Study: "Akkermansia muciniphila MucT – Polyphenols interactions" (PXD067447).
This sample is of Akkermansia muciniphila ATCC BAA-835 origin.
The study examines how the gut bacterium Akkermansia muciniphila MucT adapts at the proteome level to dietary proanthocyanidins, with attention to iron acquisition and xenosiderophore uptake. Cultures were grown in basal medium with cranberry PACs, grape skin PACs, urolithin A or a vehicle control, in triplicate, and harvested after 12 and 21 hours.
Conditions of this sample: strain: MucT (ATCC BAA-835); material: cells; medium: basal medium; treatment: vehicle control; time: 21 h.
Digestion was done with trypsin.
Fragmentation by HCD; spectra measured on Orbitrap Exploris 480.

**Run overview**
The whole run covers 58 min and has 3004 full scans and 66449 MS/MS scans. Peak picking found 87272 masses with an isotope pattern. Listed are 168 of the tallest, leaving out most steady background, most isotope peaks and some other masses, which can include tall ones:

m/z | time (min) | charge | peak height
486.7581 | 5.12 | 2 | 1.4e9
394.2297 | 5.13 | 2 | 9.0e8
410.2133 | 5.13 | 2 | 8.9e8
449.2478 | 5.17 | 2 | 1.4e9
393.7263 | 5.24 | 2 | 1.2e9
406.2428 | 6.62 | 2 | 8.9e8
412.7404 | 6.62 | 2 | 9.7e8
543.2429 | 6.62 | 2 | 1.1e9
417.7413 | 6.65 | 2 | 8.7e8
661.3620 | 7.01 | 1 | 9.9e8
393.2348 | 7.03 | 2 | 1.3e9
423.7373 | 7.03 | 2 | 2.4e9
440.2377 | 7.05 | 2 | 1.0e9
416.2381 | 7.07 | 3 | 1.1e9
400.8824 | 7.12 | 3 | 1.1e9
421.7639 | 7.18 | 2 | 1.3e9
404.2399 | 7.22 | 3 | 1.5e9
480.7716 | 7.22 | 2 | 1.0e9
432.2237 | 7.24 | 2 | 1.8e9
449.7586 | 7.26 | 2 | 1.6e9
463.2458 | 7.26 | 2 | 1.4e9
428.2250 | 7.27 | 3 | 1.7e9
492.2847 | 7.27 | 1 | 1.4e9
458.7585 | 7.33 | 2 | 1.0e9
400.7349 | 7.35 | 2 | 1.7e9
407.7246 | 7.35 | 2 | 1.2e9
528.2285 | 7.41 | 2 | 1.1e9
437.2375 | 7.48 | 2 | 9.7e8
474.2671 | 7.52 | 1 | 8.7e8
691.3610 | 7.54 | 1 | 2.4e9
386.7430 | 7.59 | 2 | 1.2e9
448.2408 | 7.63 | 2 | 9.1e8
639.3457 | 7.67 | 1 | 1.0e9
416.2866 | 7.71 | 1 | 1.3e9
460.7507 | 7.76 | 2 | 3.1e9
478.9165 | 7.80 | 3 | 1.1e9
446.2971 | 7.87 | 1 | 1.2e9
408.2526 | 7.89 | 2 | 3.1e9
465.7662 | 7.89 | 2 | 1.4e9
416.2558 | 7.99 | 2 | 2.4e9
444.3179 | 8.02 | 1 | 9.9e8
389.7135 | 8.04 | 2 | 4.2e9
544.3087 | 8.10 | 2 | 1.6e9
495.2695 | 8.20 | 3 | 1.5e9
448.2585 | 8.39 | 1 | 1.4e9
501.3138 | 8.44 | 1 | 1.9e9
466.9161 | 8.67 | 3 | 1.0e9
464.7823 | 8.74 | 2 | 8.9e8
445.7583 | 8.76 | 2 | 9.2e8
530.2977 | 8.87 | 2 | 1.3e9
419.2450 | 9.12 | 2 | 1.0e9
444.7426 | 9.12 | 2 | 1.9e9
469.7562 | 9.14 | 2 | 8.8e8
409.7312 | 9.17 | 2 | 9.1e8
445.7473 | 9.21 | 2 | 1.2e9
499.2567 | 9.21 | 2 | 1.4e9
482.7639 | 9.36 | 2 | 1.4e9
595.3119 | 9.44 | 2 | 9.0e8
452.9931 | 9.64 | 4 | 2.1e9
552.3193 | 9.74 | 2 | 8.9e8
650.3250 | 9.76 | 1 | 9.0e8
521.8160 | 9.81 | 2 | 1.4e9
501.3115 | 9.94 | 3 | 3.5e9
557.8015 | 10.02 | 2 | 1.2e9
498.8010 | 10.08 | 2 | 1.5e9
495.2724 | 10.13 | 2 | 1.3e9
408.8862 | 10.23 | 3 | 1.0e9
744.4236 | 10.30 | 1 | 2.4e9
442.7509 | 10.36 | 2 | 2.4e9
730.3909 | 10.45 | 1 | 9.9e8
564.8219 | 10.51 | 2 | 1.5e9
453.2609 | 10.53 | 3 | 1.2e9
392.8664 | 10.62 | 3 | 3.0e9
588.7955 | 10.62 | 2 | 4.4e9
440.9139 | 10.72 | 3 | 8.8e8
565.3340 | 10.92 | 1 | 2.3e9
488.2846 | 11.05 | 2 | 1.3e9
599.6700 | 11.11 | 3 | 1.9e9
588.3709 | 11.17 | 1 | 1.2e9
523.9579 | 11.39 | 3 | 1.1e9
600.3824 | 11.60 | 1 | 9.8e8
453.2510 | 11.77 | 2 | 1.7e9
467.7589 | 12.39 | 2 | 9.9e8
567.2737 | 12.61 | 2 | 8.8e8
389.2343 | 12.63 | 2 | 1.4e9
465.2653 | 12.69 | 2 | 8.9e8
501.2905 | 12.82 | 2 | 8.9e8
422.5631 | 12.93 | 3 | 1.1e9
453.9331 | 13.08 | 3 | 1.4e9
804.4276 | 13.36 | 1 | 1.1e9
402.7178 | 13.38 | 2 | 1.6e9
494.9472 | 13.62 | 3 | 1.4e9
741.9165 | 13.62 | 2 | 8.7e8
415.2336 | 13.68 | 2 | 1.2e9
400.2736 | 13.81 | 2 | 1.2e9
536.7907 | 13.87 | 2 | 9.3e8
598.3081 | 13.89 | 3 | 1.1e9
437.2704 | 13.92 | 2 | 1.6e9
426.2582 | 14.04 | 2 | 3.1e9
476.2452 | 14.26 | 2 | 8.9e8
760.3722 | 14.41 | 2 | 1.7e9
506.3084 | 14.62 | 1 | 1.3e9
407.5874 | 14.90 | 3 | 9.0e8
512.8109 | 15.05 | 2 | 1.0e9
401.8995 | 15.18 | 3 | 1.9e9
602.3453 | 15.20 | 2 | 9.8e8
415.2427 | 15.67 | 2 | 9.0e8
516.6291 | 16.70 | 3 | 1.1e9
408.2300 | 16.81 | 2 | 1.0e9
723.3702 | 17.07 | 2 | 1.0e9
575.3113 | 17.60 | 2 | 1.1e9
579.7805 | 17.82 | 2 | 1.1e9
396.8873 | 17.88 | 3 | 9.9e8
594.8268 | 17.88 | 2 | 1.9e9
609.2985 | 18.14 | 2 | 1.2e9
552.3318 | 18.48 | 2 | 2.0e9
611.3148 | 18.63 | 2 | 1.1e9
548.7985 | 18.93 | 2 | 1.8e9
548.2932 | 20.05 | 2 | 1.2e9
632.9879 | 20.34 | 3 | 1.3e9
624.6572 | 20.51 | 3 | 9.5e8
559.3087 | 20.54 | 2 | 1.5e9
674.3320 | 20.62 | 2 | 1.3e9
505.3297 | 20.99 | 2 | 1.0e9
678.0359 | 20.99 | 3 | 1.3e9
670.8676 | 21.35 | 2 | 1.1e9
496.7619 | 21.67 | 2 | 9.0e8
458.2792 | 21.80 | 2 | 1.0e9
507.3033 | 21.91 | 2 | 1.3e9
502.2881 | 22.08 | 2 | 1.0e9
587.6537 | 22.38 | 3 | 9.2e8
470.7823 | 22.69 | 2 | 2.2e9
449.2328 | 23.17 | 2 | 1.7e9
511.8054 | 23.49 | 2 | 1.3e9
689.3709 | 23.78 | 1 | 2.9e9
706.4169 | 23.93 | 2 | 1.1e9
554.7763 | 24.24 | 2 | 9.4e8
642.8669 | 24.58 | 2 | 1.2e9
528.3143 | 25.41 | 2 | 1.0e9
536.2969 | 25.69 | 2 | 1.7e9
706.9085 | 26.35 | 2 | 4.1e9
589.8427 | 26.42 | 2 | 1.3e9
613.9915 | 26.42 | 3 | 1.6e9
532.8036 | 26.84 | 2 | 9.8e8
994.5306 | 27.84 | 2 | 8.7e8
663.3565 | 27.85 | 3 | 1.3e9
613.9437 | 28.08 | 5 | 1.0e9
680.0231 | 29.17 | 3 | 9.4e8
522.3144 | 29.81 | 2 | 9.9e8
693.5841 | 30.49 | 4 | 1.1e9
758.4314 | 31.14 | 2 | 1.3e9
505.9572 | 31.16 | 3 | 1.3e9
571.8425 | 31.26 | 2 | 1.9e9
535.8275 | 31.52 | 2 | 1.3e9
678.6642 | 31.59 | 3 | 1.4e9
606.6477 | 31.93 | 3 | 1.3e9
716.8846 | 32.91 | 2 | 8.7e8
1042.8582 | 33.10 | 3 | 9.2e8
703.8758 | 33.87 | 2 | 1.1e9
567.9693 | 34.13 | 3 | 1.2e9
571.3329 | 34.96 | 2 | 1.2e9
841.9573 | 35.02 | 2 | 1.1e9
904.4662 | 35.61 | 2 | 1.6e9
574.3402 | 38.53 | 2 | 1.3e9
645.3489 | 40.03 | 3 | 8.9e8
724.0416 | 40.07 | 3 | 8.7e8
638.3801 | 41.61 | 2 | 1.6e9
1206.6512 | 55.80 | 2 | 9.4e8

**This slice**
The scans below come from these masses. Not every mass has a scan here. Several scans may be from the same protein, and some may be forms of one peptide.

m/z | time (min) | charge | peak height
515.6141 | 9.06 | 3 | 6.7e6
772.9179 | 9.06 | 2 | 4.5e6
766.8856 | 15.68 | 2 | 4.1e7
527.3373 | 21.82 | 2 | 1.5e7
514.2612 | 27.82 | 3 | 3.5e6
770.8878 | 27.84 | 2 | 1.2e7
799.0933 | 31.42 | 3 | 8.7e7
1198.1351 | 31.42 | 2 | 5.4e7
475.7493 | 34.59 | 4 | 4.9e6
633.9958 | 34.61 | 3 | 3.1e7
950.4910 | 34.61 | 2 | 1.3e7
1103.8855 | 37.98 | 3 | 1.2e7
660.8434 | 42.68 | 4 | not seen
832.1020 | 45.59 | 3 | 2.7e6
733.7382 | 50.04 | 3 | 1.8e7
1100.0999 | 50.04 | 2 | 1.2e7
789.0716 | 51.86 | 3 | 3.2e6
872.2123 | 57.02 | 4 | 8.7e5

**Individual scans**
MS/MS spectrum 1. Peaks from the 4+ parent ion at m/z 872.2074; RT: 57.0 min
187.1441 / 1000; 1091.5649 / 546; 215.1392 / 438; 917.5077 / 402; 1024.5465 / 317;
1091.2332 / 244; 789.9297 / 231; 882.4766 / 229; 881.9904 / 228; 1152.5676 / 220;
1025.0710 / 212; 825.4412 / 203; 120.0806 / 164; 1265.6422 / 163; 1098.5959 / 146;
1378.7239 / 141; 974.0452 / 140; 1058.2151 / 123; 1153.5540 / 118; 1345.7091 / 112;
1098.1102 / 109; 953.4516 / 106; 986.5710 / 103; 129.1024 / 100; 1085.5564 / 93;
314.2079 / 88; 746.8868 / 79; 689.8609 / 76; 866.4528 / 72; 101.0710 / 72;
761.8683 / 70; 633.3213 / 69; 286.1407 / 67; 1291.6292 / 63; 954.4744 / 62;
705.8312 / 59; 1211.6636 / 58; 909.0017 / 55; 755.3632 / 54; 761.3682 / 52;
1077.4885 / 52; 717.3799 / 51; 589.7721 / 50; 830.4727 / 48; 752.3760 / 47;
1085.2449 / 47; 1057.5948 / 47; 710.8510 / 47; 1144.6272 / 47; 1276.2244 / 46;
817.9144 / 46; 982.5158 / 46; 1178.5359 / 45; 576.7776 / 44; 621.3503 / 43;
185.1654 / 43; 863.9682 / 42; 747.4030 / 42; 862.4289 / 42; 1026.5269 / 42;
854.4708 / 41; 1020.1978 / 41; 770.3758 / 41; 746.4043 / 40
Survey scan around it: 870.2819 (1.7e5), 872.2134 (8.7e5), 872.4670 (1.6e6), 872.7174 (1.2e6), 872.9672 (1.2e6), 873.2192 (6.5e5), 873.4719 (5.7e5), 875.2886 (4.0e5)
Identified fragments: 621.35 [y5] | 752.38 [y6] | 953.45 [y8] | 1152.57 [y10] | 576.78 [y10++] | 1265.64 [y11] | 633.32 [y11++] | 1378.72 [y12] | 689.86 [y12++] | 746.40 [y13++] | 789.93 [y14++] | 825.44 [y15++] | 881.99 [y16++] | 917.51 [y17++] | 974.05 [y18++] | 1098.11 [y20++] | 1211.66 [y22++] | 1058.22 [y28+++] | 1091.23 [y29+++] | 215.14 [b2] | 314.21 [b3] | 1178.54 [b10] | 589.77 [b10++] | 1291.63 [b11] | 770.38 [b13++] | 862.43 [b15++] | 954.47 [b17++] | 129.10 [y1-H2O] | 909.00 [y17-NH3++] | 710.85 [b12-H2O++] | 761.37 [b13-H2O++] | 761.87 [b13-NH3++] | 817.91 [b14-H2O++] | 187.14 [a2] | 101.07 [Imm-Q] | 120.08 [Imm-F] | 1091.56 [y29+++ iso1]
Candidate: TIVDNDDYKNLFTIALASIIIQASNMFRNGK (prob. 0.99)
Source protein: site-specific DNA-methyltransferase (cytosine-N(4)-specific) (Amuc_0325, B2UMV9)

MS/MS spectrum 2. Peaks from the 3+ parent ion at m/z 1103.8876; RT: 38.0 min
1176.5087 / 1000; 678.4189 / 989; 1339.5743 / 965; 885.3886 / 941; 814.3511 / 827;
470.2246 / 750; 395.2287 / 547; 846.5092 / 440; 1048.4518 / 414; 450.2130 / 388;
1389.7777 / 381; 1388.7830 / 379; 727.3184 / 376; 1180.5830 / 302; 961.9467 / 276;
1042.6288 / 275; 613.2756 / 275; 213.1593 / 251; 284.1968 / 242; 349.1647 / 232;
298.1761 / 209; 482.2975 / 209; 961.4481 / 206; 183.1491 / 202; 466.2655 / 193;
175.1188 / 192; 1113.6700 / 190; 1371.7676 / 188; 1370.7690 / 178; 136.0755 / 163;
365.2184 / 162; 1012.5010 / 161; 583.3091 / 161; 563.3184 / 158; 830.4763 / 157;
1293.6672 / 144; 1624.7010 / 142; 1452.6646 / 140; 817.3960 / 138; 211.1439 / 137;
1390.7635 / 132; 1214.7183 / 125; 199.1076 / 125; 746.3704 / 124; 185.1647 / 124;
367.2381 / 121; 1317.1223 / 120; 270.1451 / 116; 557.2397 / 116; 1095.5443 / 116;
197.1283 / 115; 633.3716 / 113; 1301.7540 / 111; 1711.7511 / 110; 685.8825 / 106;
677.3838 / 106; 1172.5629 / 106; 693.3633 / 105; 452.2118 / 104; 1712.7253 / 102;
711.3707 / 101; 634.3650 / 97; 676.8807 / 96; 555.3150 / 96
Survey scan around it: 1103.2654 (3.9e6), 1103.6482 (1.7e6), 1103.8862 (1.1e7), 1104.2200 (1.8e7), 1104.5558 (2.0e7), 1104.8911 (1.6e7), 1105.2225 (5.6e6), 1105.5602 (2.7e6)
Identified fragments: 175.12 [y1] | 349.16 [y2] | 450.21 [y3] | 613.28 [y4] | 727.32 [y5] | 814.35 [y6] | 885.39 [y7] | 1048.45 [y8] | 1176.51 [y10] | 1339.57 [y11] | 1452.66 [y12] | 1624.70 [y14] | 1711.75 [y15] | 961.45 [y17++] | 213.16 [b2] | 284.20 [b3] | 482.30 [b5] | 678.42 [b7] | 846.51 [b9] | 1042.63 [b11] | 1113.67 [b12] | 1214.72 [b13] | 1301.75 [b14] | 1388.78 [b15] | 1370.77 [b15-H2O] | 185.16 [a2] | 183.15 [int PL-CO] | 197.13 [int PV] | 199.11 [int PT] | 211.14 [int PL] | 270.15 [int APT] | 298.18 [int TPV] | 365.22 [int PVPA] | 395.23 [int PTPV] | 470.22 [int PLSGD] | 563.32 [int PTPVPA] | 583.31 [int PLSGDI] | 136.08 [Imm-Y] | 961.95 [y17++ iso1] | 1371.77 [b15-H2O iso1] | 1389.78 [b15 iso1]
Candidate: IVAPTPVPAPVATSSPLSGDIYAGYASNYTC[Propionamide]R (prob. 0.90)
Source protein: Uncharacterized protein (Amuc_0435, B2UNG1)

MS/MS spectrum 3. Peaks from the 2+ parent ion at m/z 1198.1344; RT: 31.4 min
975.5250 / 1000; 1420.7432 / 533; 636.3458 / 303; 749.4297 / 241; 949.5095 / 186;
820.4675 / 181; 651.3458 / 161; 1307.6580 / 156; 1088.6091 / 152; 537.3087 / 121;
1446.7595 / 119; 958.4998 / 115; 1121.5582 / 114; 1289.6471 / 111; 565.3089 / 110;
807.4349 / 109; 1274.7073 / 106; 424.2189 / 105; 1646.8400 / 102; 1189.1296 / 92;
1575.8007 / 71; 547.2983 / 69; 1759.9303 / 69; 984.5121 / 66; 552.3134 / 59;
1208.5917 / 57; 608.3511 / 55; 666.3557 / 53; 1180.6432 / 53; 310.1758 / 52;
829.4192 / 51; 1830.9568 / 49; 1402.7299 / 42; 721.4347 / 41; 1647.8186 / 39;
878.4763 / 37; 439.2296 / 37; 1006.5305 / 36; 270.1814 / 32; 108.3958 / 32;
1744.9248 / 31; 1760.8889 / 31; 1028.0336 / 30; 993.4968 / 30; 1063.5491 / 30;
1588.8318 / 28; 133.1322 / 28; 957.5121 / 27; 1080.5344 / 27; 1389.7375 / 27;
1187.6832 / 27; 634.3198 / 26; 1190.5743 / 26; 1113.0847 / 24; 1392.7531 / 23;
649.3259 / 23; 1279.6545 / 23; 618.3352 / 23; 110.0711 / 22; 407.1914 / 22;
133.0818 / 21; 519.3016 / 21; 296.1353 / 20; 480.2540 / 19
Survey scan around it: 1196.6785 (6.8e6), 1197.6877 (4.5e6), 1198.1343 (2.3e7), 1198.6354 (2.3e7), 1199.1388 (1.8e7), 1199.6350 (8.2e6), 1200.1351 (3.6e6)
Identified fragments: 310.18 [y2] | 424.22 [y3] | 537.31 [y4] | 651.35 [y5] | 807.43 [y7] | 878.48 [y8] | 975.53 [y9] | 1088.61 [y10] | 1187.68 [y11] | 1274.71 [y12] | 1389.74 [y13] | 1446.76 [y14] | 1575.80 [y15] | 1646.84 [y16] | 1759.93 [y17] | 1830.96 [y18] | 984.51 [y19++] | 1028.03 [y20++] | 1063.55 [y21++] | 1113.08 [y22++] | 270.18 [b3] | 565.31 [b6] | 636.35 [b7] | 749.43 [b8] | 820.47 [b9] | 949.51 [b10] | 1006.53 [b11] | 1121.56 [b12] | 1208.59 [b13] | 1307.66 [b14] | 1420.74 [b15] | 1588.83 [b17] | 1744.92 [b19] | 407.19 [y3-NH3] | 634.32 [y5-NH3] | 958.50 [y9-NH3] | 547.30 [b6-H2O] | 618.34 [b7-H2O] | 1190.57 [b13-H2O] | 1289.65 [b14-H2O] | 1402.73 [b15-H2O] | 608.35 [a7] | 721.43 [a8] | 1392.75 [a15] | 1189.13 [prec-H2O++] | 296.14 [int ASH] | 439.23 [int PAGVN] | 552.31 [int PAGVNL] | 110.07 [Imm-H]
Candidate: GIVASHALAEGDSVIPAGVNLNYK (prob. 0.99)
Source protein: Uncharacterized protein (Amuc_0435, B2UNG1)

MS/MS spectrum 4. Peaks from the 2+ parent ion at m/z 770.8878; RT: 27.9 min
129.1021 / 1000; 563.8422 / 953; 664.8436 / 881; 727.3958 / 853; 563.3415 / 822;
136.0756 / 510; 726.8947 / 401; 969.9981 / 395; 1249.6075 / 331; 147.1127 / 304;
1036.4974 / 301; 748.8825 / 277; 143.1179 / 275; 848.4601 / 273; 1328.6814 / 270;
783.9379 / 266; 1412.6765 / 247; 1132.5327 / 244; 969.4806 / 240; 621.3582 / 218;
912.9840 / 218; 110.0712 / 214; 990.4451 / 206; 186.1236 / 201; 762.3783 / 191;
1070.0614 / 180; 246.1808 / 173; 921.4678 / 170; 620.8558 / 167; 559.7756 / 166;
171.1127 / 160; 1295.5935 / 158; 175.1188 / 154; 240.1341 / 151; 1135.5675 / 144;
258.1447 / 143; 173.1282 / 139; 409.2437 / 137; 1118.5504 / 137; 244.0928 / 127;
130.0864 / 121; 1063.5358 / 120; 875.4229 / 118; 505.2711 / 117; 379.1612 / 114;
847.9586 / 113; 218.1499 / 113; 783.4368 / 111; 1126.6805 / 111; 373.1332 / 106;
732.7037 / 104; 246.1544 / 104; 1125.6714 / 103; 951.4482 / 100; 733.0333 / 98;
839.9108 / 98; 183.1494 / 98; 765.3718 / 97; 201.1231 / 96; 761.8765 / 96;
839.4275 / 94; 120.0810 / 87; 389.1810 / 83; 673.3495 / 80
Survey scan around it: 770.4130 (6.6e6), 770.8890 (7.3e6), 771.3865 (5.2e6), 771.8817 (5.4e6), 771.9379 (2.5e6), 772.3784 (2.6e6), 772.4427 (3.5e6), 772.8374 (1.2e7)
Identified fragments: 147.11 [y1] | 246.18 [y2] | 409.24 [y3] | 673.35 [y5] | 921.47 [y7] | 1036.50 [y8] | 1135.57 [y9] | 1249.61 [y10] | 1412.68 [y11] | 505.27 [b4] | 1132.53 [b9] | 1295.59 [b10] | 129.10 [y1-H2O] | 130.09 [y1-NH3] | 1118.55 [y9-NH3] | 559.78 [y9-NH3++] | 389.18 [b3-NH3] | 951.45 [b8-H2O] | 761.88 [prec-H2O++] | 762.38 [prec-NH3++] | 120.08 [Imm-F] | 136.08 [Imm-Y]
Candidate: KYNVDTFTYYVK (prob. 0.99)
Source protein: site-specific DNA-methyltransferase (cytosine-N(4)-specific) (Amuc_0325, B2UMV9)

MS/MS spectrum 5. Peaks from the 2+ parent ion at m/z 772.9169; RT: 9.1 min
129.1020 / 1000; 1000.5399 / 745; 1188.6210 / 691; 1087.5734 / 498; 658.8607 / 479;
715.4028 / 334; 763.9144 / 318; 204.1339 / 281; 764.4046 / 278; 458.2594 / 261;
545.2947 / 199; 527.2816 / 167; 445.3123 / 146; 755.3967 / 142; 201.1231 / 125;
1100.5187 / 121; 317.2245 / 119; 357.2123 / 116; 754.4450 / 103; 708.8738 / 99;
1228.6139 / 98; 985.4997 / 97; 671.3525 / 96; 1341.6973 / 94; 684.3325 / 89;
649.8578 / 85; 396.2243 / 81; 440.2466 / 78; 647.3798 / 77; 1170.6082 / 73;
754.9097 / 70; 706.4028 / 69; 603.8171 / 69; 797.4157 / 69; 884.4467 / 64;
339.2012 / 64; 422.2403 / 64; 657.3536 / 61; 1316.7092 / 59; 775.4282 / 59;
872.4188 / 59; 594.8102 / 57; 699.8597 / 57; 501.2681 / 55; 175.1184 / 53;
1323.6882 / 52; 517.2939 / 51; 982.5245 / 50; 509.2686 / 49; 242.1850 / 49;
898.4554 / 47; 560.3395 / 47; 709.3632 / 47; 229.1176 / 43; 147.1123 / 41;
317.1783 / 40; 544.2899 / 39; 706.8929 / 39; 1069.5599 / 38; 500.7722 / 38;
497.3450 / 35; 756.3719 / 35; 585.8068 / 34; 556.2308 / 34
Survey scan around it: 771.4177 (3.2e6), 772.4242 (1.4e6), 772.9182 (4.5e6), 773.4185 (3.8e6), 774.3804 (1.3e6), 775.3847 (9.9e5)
Identified fragments: 147.11 [y1] | 204.13 [y2] | 445.31 [y4] | 560.34 [y5] | 775.43 [y7] | 1000.54 [y9] | 500.77 [y9++] | 1087.57 [y10] | 544.29 [y10++] | 1188.62 [y11] | 594.81 [y11++] | 1316.71 [y12] | 658.86 [y12++] | 715.40 [y13++] | 229.12 [b2] | 357.21 [b3] | 458.26 [b4] | 545.29 [b5] | 898.46 [b8] | 985.50 [b9] | 1100.52 [b10] | 1228.61 [b11] | 1341.70 [b12] | 671.35 [b12++] | 699.86 [b13++] | 129.10 [y1-H2O] | 982.52 [y9-H2O] | 1069.56 [y10-H2O] | 1170.61 [y11-H2O] | 585.81 [y11-H2O++] | 649.86 [y12-H2O++] | 706.40 [y13-H2O++] | 706.89 [y13-NH3++] | 339.20 [b3-H2O] | 440.25 [b4-H2O] | 527.28 [b5-H2O] | 1323.69 [b12-H2O] | 201.12 [a2] | 517.29 [a5] | 763.91 [prec-H2O++] | 764.40 [prec-NH3++] | 242.19 [int LK] | 317.18 [int KTS] | 556.23 [int PQQSD] | 684.33 [int PQQSDK]
Candidate: DLKTSPQQSDKIGK (prob. 0.99)
Source protein: site-specific DNA-methyltransferase (cytosine-N(4)-specific) (Amuc_0325, B2UMV9)

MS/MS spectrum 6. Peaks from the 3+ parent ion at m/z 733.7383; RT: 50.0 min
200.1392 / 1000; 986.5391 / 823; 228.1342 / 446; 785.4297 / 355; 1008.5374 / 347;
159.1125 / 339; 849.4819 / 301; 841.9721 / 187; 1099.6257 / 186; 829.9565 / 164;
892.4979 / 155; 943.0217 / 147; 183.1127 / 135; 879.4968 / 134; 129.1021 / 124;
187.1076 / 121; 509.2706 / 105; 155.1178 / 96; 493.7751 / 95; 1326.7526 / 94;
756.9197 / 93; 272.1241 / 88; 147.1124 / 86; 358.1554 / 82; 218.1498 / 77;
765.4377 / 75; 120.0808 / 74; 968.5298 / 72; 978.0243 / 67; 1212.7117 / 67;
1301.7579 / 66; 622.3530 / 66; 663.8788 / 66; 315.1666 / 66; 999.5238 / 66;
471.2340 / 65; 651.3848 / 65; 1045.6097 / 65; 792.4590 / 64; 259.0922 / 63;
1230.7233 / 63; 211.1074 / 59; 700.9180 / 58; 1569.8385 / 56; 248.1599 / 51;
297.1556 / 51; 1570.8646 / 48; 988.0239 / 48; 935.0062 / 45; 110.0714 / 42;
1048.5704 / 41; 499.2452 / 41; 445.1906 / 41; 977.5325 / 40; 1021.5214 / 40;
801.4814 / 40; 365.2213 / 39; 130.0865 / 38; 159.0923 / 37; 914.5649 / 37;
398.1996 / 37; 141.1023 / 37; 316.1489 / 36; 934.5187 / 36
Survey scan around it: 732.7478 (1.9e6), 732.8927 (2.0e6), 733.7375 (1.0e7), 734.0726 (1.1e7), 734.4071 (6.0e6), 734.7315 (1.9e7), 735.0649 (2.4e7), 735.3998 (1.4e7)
Identified fragments: 147.11 [y1] | 218.15 [y2] | 365.22 [y3] | 183.11 [y3++] | 509.27 [y5] | 622.35 [y6] | 792.46 [y8] | 849.48 [y9] | 986.54 [y10] | 493.78 [y10++] | 1099.63 [y11] | 1212.71 [y12] | 1326.75 [y13] | 663.88 [y13++] | 756.92 [y14++] | 1569.84 [y15] | 785.43 [y15++] | 841.97 [y16++] | 892.50 [y17++] | 943.02 [y18++] | 228.13 [b2] | 315.17 [b3] | 129.10 [y1-H2O] | 130.09 [y1-NH3] | 968.53 [y10-H2O] | 977.53 [y19-H2O++] | 978.02 [y19-NH3++] | 211.11 [b2-NH3] | 297.16 [b3-H2O] | 398.20 [b4-H2O] | 499.25 [b5-H2O] | 200.14 [a2] | 471.23 [int LGWN] | 110.07 [Imm-H] | 120.08 [Imm-F] | 159.09 [Imm-W]
Candidate: NLSTTLGWNLIHGGLLGSFAK (prob. 0.99)
Source protein: Uncharacterized protein (Amuc_0435, B2UNG1)
Another precursor seems to contribute: SVEEVEEVAGKMLNQVLVTK, 3+, precursor 734.73. Ions: 187.11 [b2] | 248.16 [y2] | 316.15 [b3] | 445.19 [b4] | 801.48 [y7] | 914.56 [y8] | 1045.61 [y9] | 1230.72 [y11] | 1301.76 [y12]

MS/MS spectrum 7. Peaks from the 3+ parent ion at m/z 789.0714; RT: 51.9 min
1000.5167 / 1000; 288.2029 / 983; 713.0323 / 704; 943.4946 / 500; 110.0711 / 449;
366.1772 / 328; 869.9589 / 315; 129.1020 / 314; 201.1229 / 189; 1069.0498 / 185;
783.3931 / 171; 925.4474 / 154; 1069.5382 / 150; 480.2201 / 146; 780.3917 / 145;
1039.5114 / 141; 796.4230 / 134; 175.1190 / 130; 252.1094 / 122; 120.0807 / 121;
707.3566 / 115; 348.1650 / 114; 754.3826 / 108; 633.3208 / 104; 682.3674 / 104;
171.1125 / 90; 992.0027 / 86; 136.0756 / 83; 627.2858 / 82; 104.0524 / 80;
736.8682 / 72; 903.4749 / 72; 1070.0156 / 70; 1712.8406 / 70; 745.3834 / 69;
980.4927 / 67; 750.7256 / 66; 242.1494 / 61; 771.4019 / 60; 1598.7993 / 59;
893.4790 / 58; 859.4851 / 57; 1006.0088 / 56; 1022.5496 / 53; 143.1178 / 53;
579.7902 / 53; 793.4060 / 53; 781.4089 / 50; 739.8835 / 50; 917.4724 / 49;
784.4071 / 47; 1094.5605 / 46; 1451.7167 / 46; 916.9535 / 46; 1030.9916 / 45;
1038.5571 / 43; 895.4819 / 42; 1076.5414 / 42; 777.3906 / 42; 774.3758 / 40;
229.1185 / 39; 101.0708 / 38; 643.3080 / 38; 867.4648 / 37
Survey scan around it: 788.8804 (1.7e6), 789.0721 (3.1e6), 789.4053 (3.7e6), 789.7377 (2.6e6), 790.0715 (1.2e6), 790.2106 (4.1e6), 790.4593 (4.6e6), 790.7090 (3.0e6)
Identified fragments: 175.12 [y1] | 288.20 [y2] | 633.32 [y5] | 780.39 [y6] | 893.48 [y7] | 980.49 [y8] | 1094.56 [y9] | 682.37 [y11++] | 739.88 [y12++] | 796.42 [y13++] | 869.96 [y14++] | 943.49 [y15++] | 1000.52 [y16++] | 1069.05 [y17++] | 713.03 [y17+++] | 750.73 [y18+++] | 229.12 [b2] | 366.18 [b3] | 480.22 [b4] | 627.29 [b5] | 579.79 [b9++] | 736.87 [b12++] | 793.41 [b13++] | 917.47 [b15++] | 1039.51 [b17++] | 1076.54 [y9-H2O] | 992.00 [y16-NH3++] | 348.17 [b3-H2O] | 784.41 [b13-H2O++] | 1030.99 [b17-NH3++] | 201.12 [a2] | 783.39 [prec-NH3+++] | 252.11 [int HN] | 110.07 [Imm-H] | 120.08 [Imm-F]
Candidate: DIHNFFLDRLNSIFTEDIR (prob. 0.99)
Source protein: site-specific DNA-methyltransferase (cytosine-N(4)-specific) (Amuc_0325, B2UMV9)

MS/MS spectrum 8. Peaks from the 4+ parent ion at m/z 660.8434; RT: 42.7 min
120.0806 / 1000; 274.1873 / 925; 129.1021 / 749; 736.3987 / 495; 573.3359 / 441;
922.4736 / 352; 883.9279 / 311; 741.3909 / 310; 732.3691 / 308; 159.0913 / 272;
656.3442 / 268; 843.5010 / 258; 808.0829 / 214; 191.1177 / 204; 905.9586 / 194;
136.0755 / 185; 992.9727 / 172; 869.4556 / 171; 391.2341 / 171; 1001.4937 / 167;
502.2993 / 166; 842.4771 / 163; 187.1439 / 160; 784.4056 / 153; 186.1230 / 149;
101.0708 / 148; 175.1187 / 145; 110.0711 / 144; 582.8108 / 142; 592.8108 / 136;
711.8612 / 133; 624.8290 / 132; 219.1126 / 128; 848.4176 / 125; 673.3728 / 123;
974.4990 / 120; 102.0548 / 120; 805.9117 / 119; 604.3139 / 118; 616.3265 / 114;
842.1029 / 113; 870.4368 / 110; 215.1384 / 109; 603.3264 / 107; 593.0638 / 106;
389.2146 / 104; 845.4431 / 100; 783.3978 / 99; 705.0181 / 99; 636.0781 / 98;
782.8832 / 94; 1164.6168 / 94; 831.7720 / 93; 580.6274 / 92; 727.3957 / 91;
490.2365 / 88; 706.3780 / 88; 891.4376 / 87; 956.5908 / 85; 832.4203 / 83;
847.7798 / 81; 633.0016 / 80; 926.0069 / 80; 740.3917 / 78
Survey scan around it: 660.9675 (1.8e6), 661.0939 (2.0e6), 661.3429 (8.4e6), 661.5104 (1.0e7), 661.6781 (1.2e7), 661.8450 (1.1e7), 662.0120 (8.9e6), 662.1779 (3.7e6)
Identified fragments: no ion series assigned
Candidate: not identified

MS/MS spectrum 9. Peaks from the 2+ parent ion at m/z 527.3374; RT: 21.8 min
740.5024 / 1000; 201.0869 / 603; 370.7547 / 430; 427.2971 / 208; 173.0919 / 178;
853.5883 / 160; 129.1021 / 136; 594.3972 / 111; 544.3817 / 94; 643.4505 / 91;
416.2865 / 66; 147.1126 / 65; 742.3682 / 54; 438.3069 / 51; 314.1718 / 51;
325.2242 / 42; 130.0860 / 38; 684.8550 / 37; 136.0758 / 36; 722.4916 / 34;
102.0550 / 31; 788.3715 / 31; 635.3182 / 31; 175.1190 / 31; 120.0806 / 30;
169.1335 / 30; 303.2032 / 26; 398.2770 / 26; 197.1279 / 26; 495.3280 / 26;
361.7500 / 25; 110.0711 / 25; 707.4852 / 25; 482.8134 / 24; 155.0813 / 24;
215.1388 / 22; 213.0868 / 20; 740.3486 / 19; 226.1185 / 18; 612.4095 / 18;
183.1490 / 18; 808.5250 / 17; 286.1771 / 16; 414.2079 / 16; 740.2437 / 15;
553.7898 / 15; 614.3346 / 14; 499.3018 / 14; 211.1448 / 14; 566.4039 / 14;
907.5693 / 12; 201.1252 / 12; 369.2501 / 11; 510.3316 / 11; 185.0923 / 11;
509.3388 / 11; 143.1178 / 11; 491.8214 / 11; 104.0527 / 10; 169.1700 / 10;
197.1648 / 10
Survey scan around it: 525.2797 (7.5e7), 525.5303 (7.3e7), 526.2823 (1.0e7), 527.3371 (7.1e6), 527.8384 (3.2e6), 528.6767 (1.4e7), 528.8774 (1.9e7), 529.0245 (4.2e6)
Identified fragments: 147.11 [y1] | 303.20 [y3] | 416.29 [y4] | 544.38 [y5] | 643.45 [y6] | 740.50 [y7] | 370.75 [y7++] | 853.59 [y8] | 427.30 [y8++] | 491.82 [y9++] | 201.09 [b2] | 314.17 [b3] | 907.57 [b9] | 129.10 [y1-H2O] | 130.09 [y1-NH3] | 398.28 [y4-H2O] | 482.81 [y9-H2O++] | 173.09 [a2] | 286.18 [a3] | 169.13 [int PV-CO] | 183.15 [int LP-CO] | 197.13 [int PV] | 211.14 [int LP] | 325.22 [int PVK] | 438.31 [int LPVK] | 495.33 [int PVKLG] | 594.40 [int PVKLGV] | 102.06 [Imm-E]
Candidate: AELPVKLGVK (prob. 0.99)
Source protein: Uncharacterized protein (Amuc_0435, B2UNG1)

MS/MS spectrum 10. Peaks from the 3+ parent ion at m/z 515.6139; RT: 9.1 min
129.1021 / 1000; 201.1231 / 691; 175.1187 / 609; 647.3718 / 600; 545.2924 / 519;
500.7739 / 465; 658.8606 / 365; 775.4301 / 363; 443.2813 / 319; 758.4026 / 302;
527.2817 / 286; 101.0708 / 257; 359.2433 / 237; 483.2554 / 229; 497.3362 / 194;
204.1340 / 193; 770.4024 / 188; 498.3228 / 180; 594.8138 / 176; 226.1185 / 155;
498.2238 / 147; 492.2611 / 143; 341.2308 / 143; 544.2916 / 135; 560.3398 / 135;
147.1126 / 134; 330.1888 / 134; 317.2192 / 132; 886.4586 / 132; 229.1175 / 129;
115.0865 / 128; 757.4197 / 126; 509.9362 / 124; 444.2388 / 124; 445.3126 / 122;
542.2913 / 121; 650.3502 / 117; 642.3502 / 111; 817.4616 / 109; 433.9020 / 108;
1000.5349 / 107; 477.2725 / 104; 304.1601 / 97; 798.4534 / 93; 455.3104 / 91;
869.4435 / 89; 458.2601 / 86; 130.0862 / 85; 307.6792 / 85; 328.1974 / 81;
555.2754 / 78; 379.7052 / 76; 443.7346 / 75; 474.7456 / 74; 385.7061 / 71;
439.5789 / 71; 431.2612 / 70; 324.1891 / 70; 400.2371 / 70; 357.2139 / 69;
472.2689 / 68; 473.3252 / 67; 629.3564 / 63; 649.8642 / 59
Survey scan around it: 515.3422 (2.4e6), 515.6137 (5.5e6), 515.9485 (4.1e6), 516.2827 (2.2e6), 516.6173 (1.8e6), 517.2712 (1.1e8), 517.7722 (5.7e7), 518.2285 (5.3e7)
Same neutral mass as scan 5, at another charge and at about the same time. Shared peaks include scan 5's y4, y5, y7, y9, y9++, y10++, y11++ and y12++.
Identified fragments: 147.11 [y1] | 204.13 [y2] | 317.22 [y3] | 445.31 [y4] | 560.34 [y5] | 647.37 [y6] | 324.19 [y6++] | 775.43 [y7] | 1000.53 [y9] | 500.77 [y9++] | 544.29 [y10++] | 594.81 [y11++] | 658.86 [y12++] | 439.58 [y12+++] | 477.27 [y13+++] | 229.12 [b2] | 357.21 [b3] | 458.26 [b4] | 545.29 [b5] | 642.35 [b6] | 770.40 [b7] | 385.71 [b7++] | 129.10 [y1-H2O] | 130.09 [y1-NH3] | 629.36 [y6-H2O] | 757.42 [y7-H2O] | 758.40 [y7-NH3] | 379.71 [y7-NH3++] | 886.46 [y8-NH3] | 443.73 [y8-NH3++] | 492.26 [y9-NH3++] | 650.35 [y12-NH3++] | 527.28 [b5-H2O] | 201.12 [a2] | 509.94 [prec-NH3+++] | 226.12 [int PQ] | 101.07 [Imm-Q]
Candidate: DLKTSPQQSDKIGK (prob. 0.99)
Source protein: site-specific DNA-methyltransferase (cytosine-N(4)-specific) (Amuc_0325, B2UMV9)

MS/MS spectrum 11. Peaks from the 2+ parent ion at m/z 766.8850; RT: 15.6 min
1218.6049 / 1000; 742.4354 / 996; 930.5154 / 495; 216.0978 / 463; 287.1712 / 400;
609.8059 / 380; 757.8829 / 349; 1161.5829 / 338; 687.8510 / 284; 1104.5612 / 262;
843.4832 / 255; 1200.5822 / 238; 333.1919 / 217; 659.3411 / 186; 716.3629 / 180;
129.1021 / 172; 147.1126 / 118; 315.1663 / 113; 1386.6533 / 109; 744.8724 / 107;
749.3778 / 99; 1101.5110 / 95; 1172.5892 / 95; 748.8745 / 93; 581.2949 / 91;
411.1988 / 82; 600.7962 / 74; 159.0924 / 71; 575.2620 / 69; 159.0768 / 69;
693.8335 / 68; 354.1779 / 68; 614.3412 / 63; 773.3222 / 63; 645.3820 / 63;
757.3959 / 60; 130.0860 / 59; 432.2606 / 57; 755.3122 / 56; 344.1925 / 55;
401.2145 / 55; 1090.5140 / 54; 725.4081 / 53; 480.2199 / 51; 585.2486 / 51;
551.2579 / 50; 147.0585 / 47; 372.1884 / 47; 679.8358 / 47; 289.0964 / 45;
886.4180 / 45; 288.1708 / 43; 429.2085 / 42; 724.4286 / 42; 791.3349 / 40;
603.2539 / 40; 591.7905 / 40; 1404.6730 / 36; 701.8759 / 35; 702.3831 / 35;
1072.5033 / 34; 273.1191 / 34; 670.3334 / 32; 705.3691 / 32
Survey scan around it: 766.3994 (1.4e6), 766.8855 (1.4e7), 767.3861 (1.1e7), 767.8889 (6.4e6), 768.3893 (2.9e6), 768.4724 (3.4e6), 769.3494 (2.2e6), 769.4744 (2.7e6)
Identified fragments: 147.11 [y1] | 1218.60 [y9] | 609.81 [y9++] | 659.34 [y10++] | 687.85 [y11++] | 159.08 [b2] | 216.10 [b3] | 315.17 [b4] | 1386.65 [b12] | 693.83 [b12++] | 129.10 [y1-H2O] | 130.09 [y1-NH3] | 600.80 [y9-H2O++] | 287.17 [a4] | 757.88 [prec-H2O++]
Candidate: ASGVM[Oxidation]KEDIYLYK (prob. 0.60); ASGVKM[Oxidation]EDIYLYK (prob. 0.20)
Source protein: Uncharacterized protein (CXU22_03320, A0A2N8HF04), if the peptide is right

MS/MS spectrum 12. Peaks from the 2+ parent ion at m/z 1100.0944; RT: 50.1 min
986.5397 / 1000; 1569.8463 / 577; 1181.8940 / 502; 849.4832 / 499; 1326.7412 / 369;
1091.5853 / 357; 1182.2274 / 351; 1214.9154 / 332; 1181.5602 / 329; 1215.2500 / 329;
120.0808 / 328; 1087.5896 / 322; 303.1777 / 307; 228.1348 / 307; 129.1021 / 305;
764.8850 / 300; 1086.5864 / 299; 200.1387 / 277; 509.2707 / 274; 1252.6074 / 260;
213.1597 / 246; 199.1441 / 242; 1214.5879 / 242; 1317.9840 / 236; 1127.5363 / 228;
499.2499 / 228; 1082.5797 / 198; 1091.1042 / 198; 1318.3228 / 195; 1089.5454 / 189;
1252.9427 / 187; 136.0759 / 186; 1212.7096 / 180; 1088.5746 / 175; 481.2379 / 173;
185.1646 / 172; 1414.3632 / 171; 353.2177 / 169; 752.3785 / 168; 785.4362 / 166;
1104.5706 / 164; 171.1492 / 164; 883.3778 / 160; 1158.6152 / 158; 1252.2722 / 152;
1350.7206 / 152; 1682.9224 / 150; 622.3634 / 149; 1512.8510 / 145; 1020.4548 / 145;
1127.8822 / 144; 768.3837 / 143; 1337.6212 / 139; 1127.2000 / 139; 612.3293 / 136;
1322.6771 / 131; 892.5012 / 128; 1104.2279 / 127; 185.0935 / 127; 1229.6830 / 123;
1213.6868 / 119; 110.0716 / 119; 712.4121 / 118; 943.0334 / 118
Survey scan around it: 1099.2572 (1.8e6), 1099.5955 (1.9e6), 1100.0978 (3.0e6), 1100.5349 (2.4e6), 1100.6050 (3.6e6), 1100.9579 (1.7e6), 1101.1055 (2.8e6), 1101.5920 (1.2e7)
Same neutral mass as scan 6, in a different charge state and at about the same time. Shared peaks include that scan's y9, y10, y12, y13, y15, y15++, y17++ and y18++.
Identified fragments: 509.27 [y5] | 622.36 [y6] | 849.48 [y9] | 986.54 [y10] | 1212.71 [y12] | 1326.74 [y13] | 1512.85 [y14] | 1569.85 [y15] | 785.44 [y15++] | 1682.92 [y16] | 892.50 [y17++] | 943.03 [y18++] | 228.13 [b2] | 1350.72 [b12] | 129.10 [y1-H2O] | 499.25 [b5-H2O] | 612.33 [b6-H2O] | 1082.58 [b10-H2O] | 200.14 [a2] | 1091.10 [prec-H2O++] | 1091.59 [prec-NH3++] | 110.07 [Imm-H] | 120.08 [Imm-F]
Candidate: NLSTTLGWNLIHGGLLGSFAK (prob. 0.90)
Source protein: Uncharacterized protein (Amuc_0435, B2UNG1)

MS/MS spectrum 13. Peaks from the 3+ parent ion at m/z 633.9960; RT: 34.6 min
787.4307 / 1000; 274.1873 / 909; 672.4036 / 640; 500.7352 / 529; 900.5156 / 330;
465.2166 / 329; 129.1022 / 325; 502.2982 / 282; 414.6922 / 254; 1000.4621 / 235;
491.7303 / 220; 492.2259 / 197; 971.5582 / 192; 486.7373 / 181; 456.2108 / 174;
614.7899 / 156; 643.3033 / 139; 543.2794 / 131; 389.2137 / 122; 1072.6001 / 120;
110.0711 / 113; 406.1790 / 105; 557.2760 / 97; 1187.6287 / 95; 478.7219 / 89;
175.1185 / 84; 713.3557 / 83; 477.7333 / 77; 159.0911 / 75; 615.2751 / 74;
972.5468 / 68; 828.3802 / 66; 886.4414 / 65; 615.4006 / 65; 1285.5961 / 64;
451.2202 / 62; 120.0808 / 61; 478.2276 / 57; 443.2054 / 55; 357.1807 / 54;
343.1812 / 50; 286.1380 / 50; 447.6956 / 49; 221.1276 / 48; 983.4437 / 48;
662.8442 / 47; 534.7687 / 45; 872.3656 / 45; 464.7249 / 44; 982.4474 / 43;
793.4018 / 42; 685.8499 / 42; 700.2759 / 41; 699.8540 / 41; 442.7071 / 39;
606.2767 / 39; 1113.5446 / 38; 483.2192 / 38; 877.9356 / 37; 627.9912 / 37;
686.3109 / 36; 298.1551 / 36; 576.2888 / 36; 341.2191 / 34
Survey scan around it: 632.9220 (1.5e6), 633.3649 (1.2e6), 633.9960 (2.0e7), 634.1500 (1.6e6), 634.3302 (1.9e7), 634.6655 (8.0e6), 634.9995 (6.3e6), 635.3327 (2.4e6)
Identified fragments: 175.12 [y1] | 274.19 [y2] | 389.21 [y3] | 502.30 [y4] | 672.40 [y6] | 787.43 [y7] | 900.52 [y8] | 971.56 [y9] | 1072.60 [y10] | 1187.63 [y11] | 662.84 [y12++] | 793.40 [y14++] | 886.44 [y15++] | 576.29 [b4] | 713.36 [b5] | 357.18 [b5++] | 828.38 [b6] | 414.69 [b6++] | 465.22 [b7++] | 1000.46 [b8] | 500.74 [b8++] | 1113.54 [b9] | 557.28 [b9++] | 614.79 [b10++] | 1285.60 [b11] | 643.30 [b11++] | 877.94 [y15-NH3++] | 298.16 [b2-NH3] | 406.18 [b6-NH3++] | 456.21 [b7-H2O++] | 982.45 [b8-H2O] | 983.44 [b8-NH3] | 491.73 [b8-H2O++] | 492.23 [b8-NH3++] | 606.28 [b10-NH3++] | 627.99 [prec-H2O+++] | 286.14 [int IDG] | 110.07 [Imm-H] | 120.08 [Imm-F] | 159.09 [Imm-W]
Candidate: KWNFHDTAIDGILDVR (prob. 0.99)
Source protein: site-specific DNA-methyltransferase (cytosine-N(4)-specific) (Amuc_0325, B2UMV9)

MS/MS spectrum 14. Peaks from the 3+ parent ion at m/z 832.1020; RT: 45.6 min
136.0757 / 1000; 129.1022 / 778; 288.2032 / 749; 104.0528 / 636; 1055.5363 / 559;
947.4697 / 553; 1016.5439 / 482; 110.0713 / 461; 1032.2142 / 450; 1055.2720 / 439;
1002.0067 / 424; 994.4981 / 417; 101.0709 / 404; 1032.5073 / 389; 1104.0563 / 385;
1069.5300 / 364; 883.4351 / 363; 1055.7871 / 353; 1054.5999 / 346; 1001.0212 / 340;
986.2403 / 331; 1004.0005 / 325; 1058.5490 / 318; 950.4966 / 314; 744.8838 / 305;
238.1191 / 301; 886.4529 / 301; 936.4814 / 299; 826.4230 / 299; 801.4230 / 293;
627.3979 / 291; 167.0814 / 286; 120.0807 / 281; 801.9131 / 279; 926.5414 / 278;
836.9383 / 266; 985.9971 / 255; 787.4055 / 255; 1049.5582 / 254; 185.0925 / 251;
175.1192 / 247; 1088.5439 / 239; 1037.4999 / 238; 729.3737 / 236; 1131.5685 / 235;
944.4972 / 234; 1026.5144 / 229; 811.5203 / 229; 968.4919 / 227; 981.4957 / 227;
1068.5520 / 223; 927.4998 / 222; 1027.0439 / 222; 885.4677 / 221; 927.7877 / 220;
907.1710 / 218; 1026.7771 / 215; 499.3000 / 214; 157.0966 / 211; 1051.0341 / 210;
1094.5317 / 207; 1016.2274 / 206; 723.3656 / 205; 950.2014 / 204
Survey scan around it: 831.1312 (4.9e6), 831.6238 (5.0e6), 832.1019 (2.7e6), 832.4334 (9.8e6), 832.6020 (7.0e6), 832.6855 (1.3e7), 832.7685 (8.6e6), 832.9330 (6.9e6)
Identified fragments: 175.12 [y1] | 288.20 [y2] | 1094.53 [y9] | 1001.02 [y16++] | 1069.53 [y17++] | 1016.54 [b8] | 1131.57 [b9] | 801.42 [b13++] | 1104.06 [b18++] | 787.41 [y13-H2O++] | 826.42 [prec-NH3+++] | 110.07 [Imm-H] | 120.08 [Imm-F]
Candidate: KDIHN[Deamidated]FFLDRLNSIFTEDIR (prob. 0.25); KDIHNFFLDRLN[Deamidated]SIFTEDIR (prob. 0.05)
Source protein: site-specific DNA-methyltransferase (cytosine-N(4)-specific) (Amuc_0325, B2UMV9), if the peptide is right

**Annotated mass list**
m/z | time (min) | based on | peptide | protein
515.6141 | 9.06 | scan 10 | DLKTSPQQSDKIGK | site-specific DNA-methyltransferase (cytosine-N(4)-specific) (B2UMV9)
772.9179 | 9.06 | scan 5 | DLKTSPQQSDKIGK | site-specific DNA-methyltransferase (cytosine-N(4)-specific) (B2UMV9)
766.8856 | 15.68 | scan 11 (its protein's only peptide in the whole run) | ASGVM[Oxidation]KEDIYLYK (uncertain) | Uncharacterized protein (A0A2N8HF04), if the peptide is right (rests on one peptide)
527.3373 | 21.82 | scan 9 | AELPVKLGVK | Uncharacterized protein (B2UNG1)
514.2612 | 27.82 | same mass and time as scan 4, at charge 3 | KYNVDTFTYYVK | site-specific DNA-methyltransferase (cytosine-N(4)-specific) (B2UMV9)
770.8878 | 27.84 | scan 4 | KYNVDTFTYYVK | site-specific DNA-methyltransferase (cytosine-N(4)-specific) (B2UMV9)
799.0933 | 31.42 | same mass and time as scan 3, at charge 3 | GIVASHALAEGDSVIPAGVNLNYK | Uncharacterized protein (B2UNG1)
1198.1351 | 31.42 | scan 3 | GIVASHALAEGDSVIPAGVNLNYK | Uncharacterized protein (B2UNG1)
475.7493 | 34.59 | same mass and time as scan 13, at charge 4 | KWNFHDTAIDGILDVR | site-specific DNA-methyltransferase (cytosine-N(4)-specific) (B2UMV9)
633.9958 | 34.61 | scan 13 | KWNFHDTAIDGILDVR | site-specific DNA-methyltransferase (cytosine-N(4)-specific) (B2UMV9)
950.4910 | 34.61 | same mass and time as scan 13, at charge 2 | KWNFHDTAIDGILDVR | site-specific DNA-methyltransferase (cytosine-N(4)-specific) (B2UMV9)
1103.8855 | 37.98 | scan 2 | IVAPTPVPAPVATSSPLSGDIYAGYASNYTC[Propionamide]R | Uncharacterized protein (B2UNG1)
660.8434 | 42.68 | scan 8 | unlabelled | -
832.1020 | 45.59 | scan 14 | KDIHN[Deamidated]FFLDRLNSIFTEDIR (only a guess) | site-specific DNA-methyltransferase (cytosine-N(4)-specific) (B2UMV9), if the peptide is right
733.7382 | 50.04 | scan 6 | NLSTTLGWNLIHGGLLGSFAK | Uncharacterized protein (B2UNG1)
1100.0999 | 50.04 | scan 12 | NLSTTLGWNLIHGGLLGSFAK | Uncharacterized protein (B2UNG1)
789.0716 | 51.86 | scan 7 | DIHNFFLDRLNSIFTEDIR | site-specific DNA-methyltransferase (cytosine-N(4)-specific) (B2UMV9)
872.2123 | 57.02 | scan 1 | TIVDNDDYKNLFTIALASIIIQASNMFRNGK | site-specific DNA-methyltransferase (cytosine-N(4)-specific) (B2UMV9)

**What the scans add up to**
- Scans 1, 4, 5, 7, 10 and 13: 5 peptides of site-specific DNA-methyltransferase (cytosine-N(4)-specific) (Amuc_0325, B2UMV9). These scans cover residues 98-109, 142-157, 162-192, 209-227 and 407-420 of its 431 residues. Scan 14 may belong here too.
- Scans 2, 3, 6, 9 and 12: 4 peptides of Uncharacterized protein (Amuc_0435, B2UNG1). These scans cover residues 28-83, 132-152 and 239-248 of its 294 residues.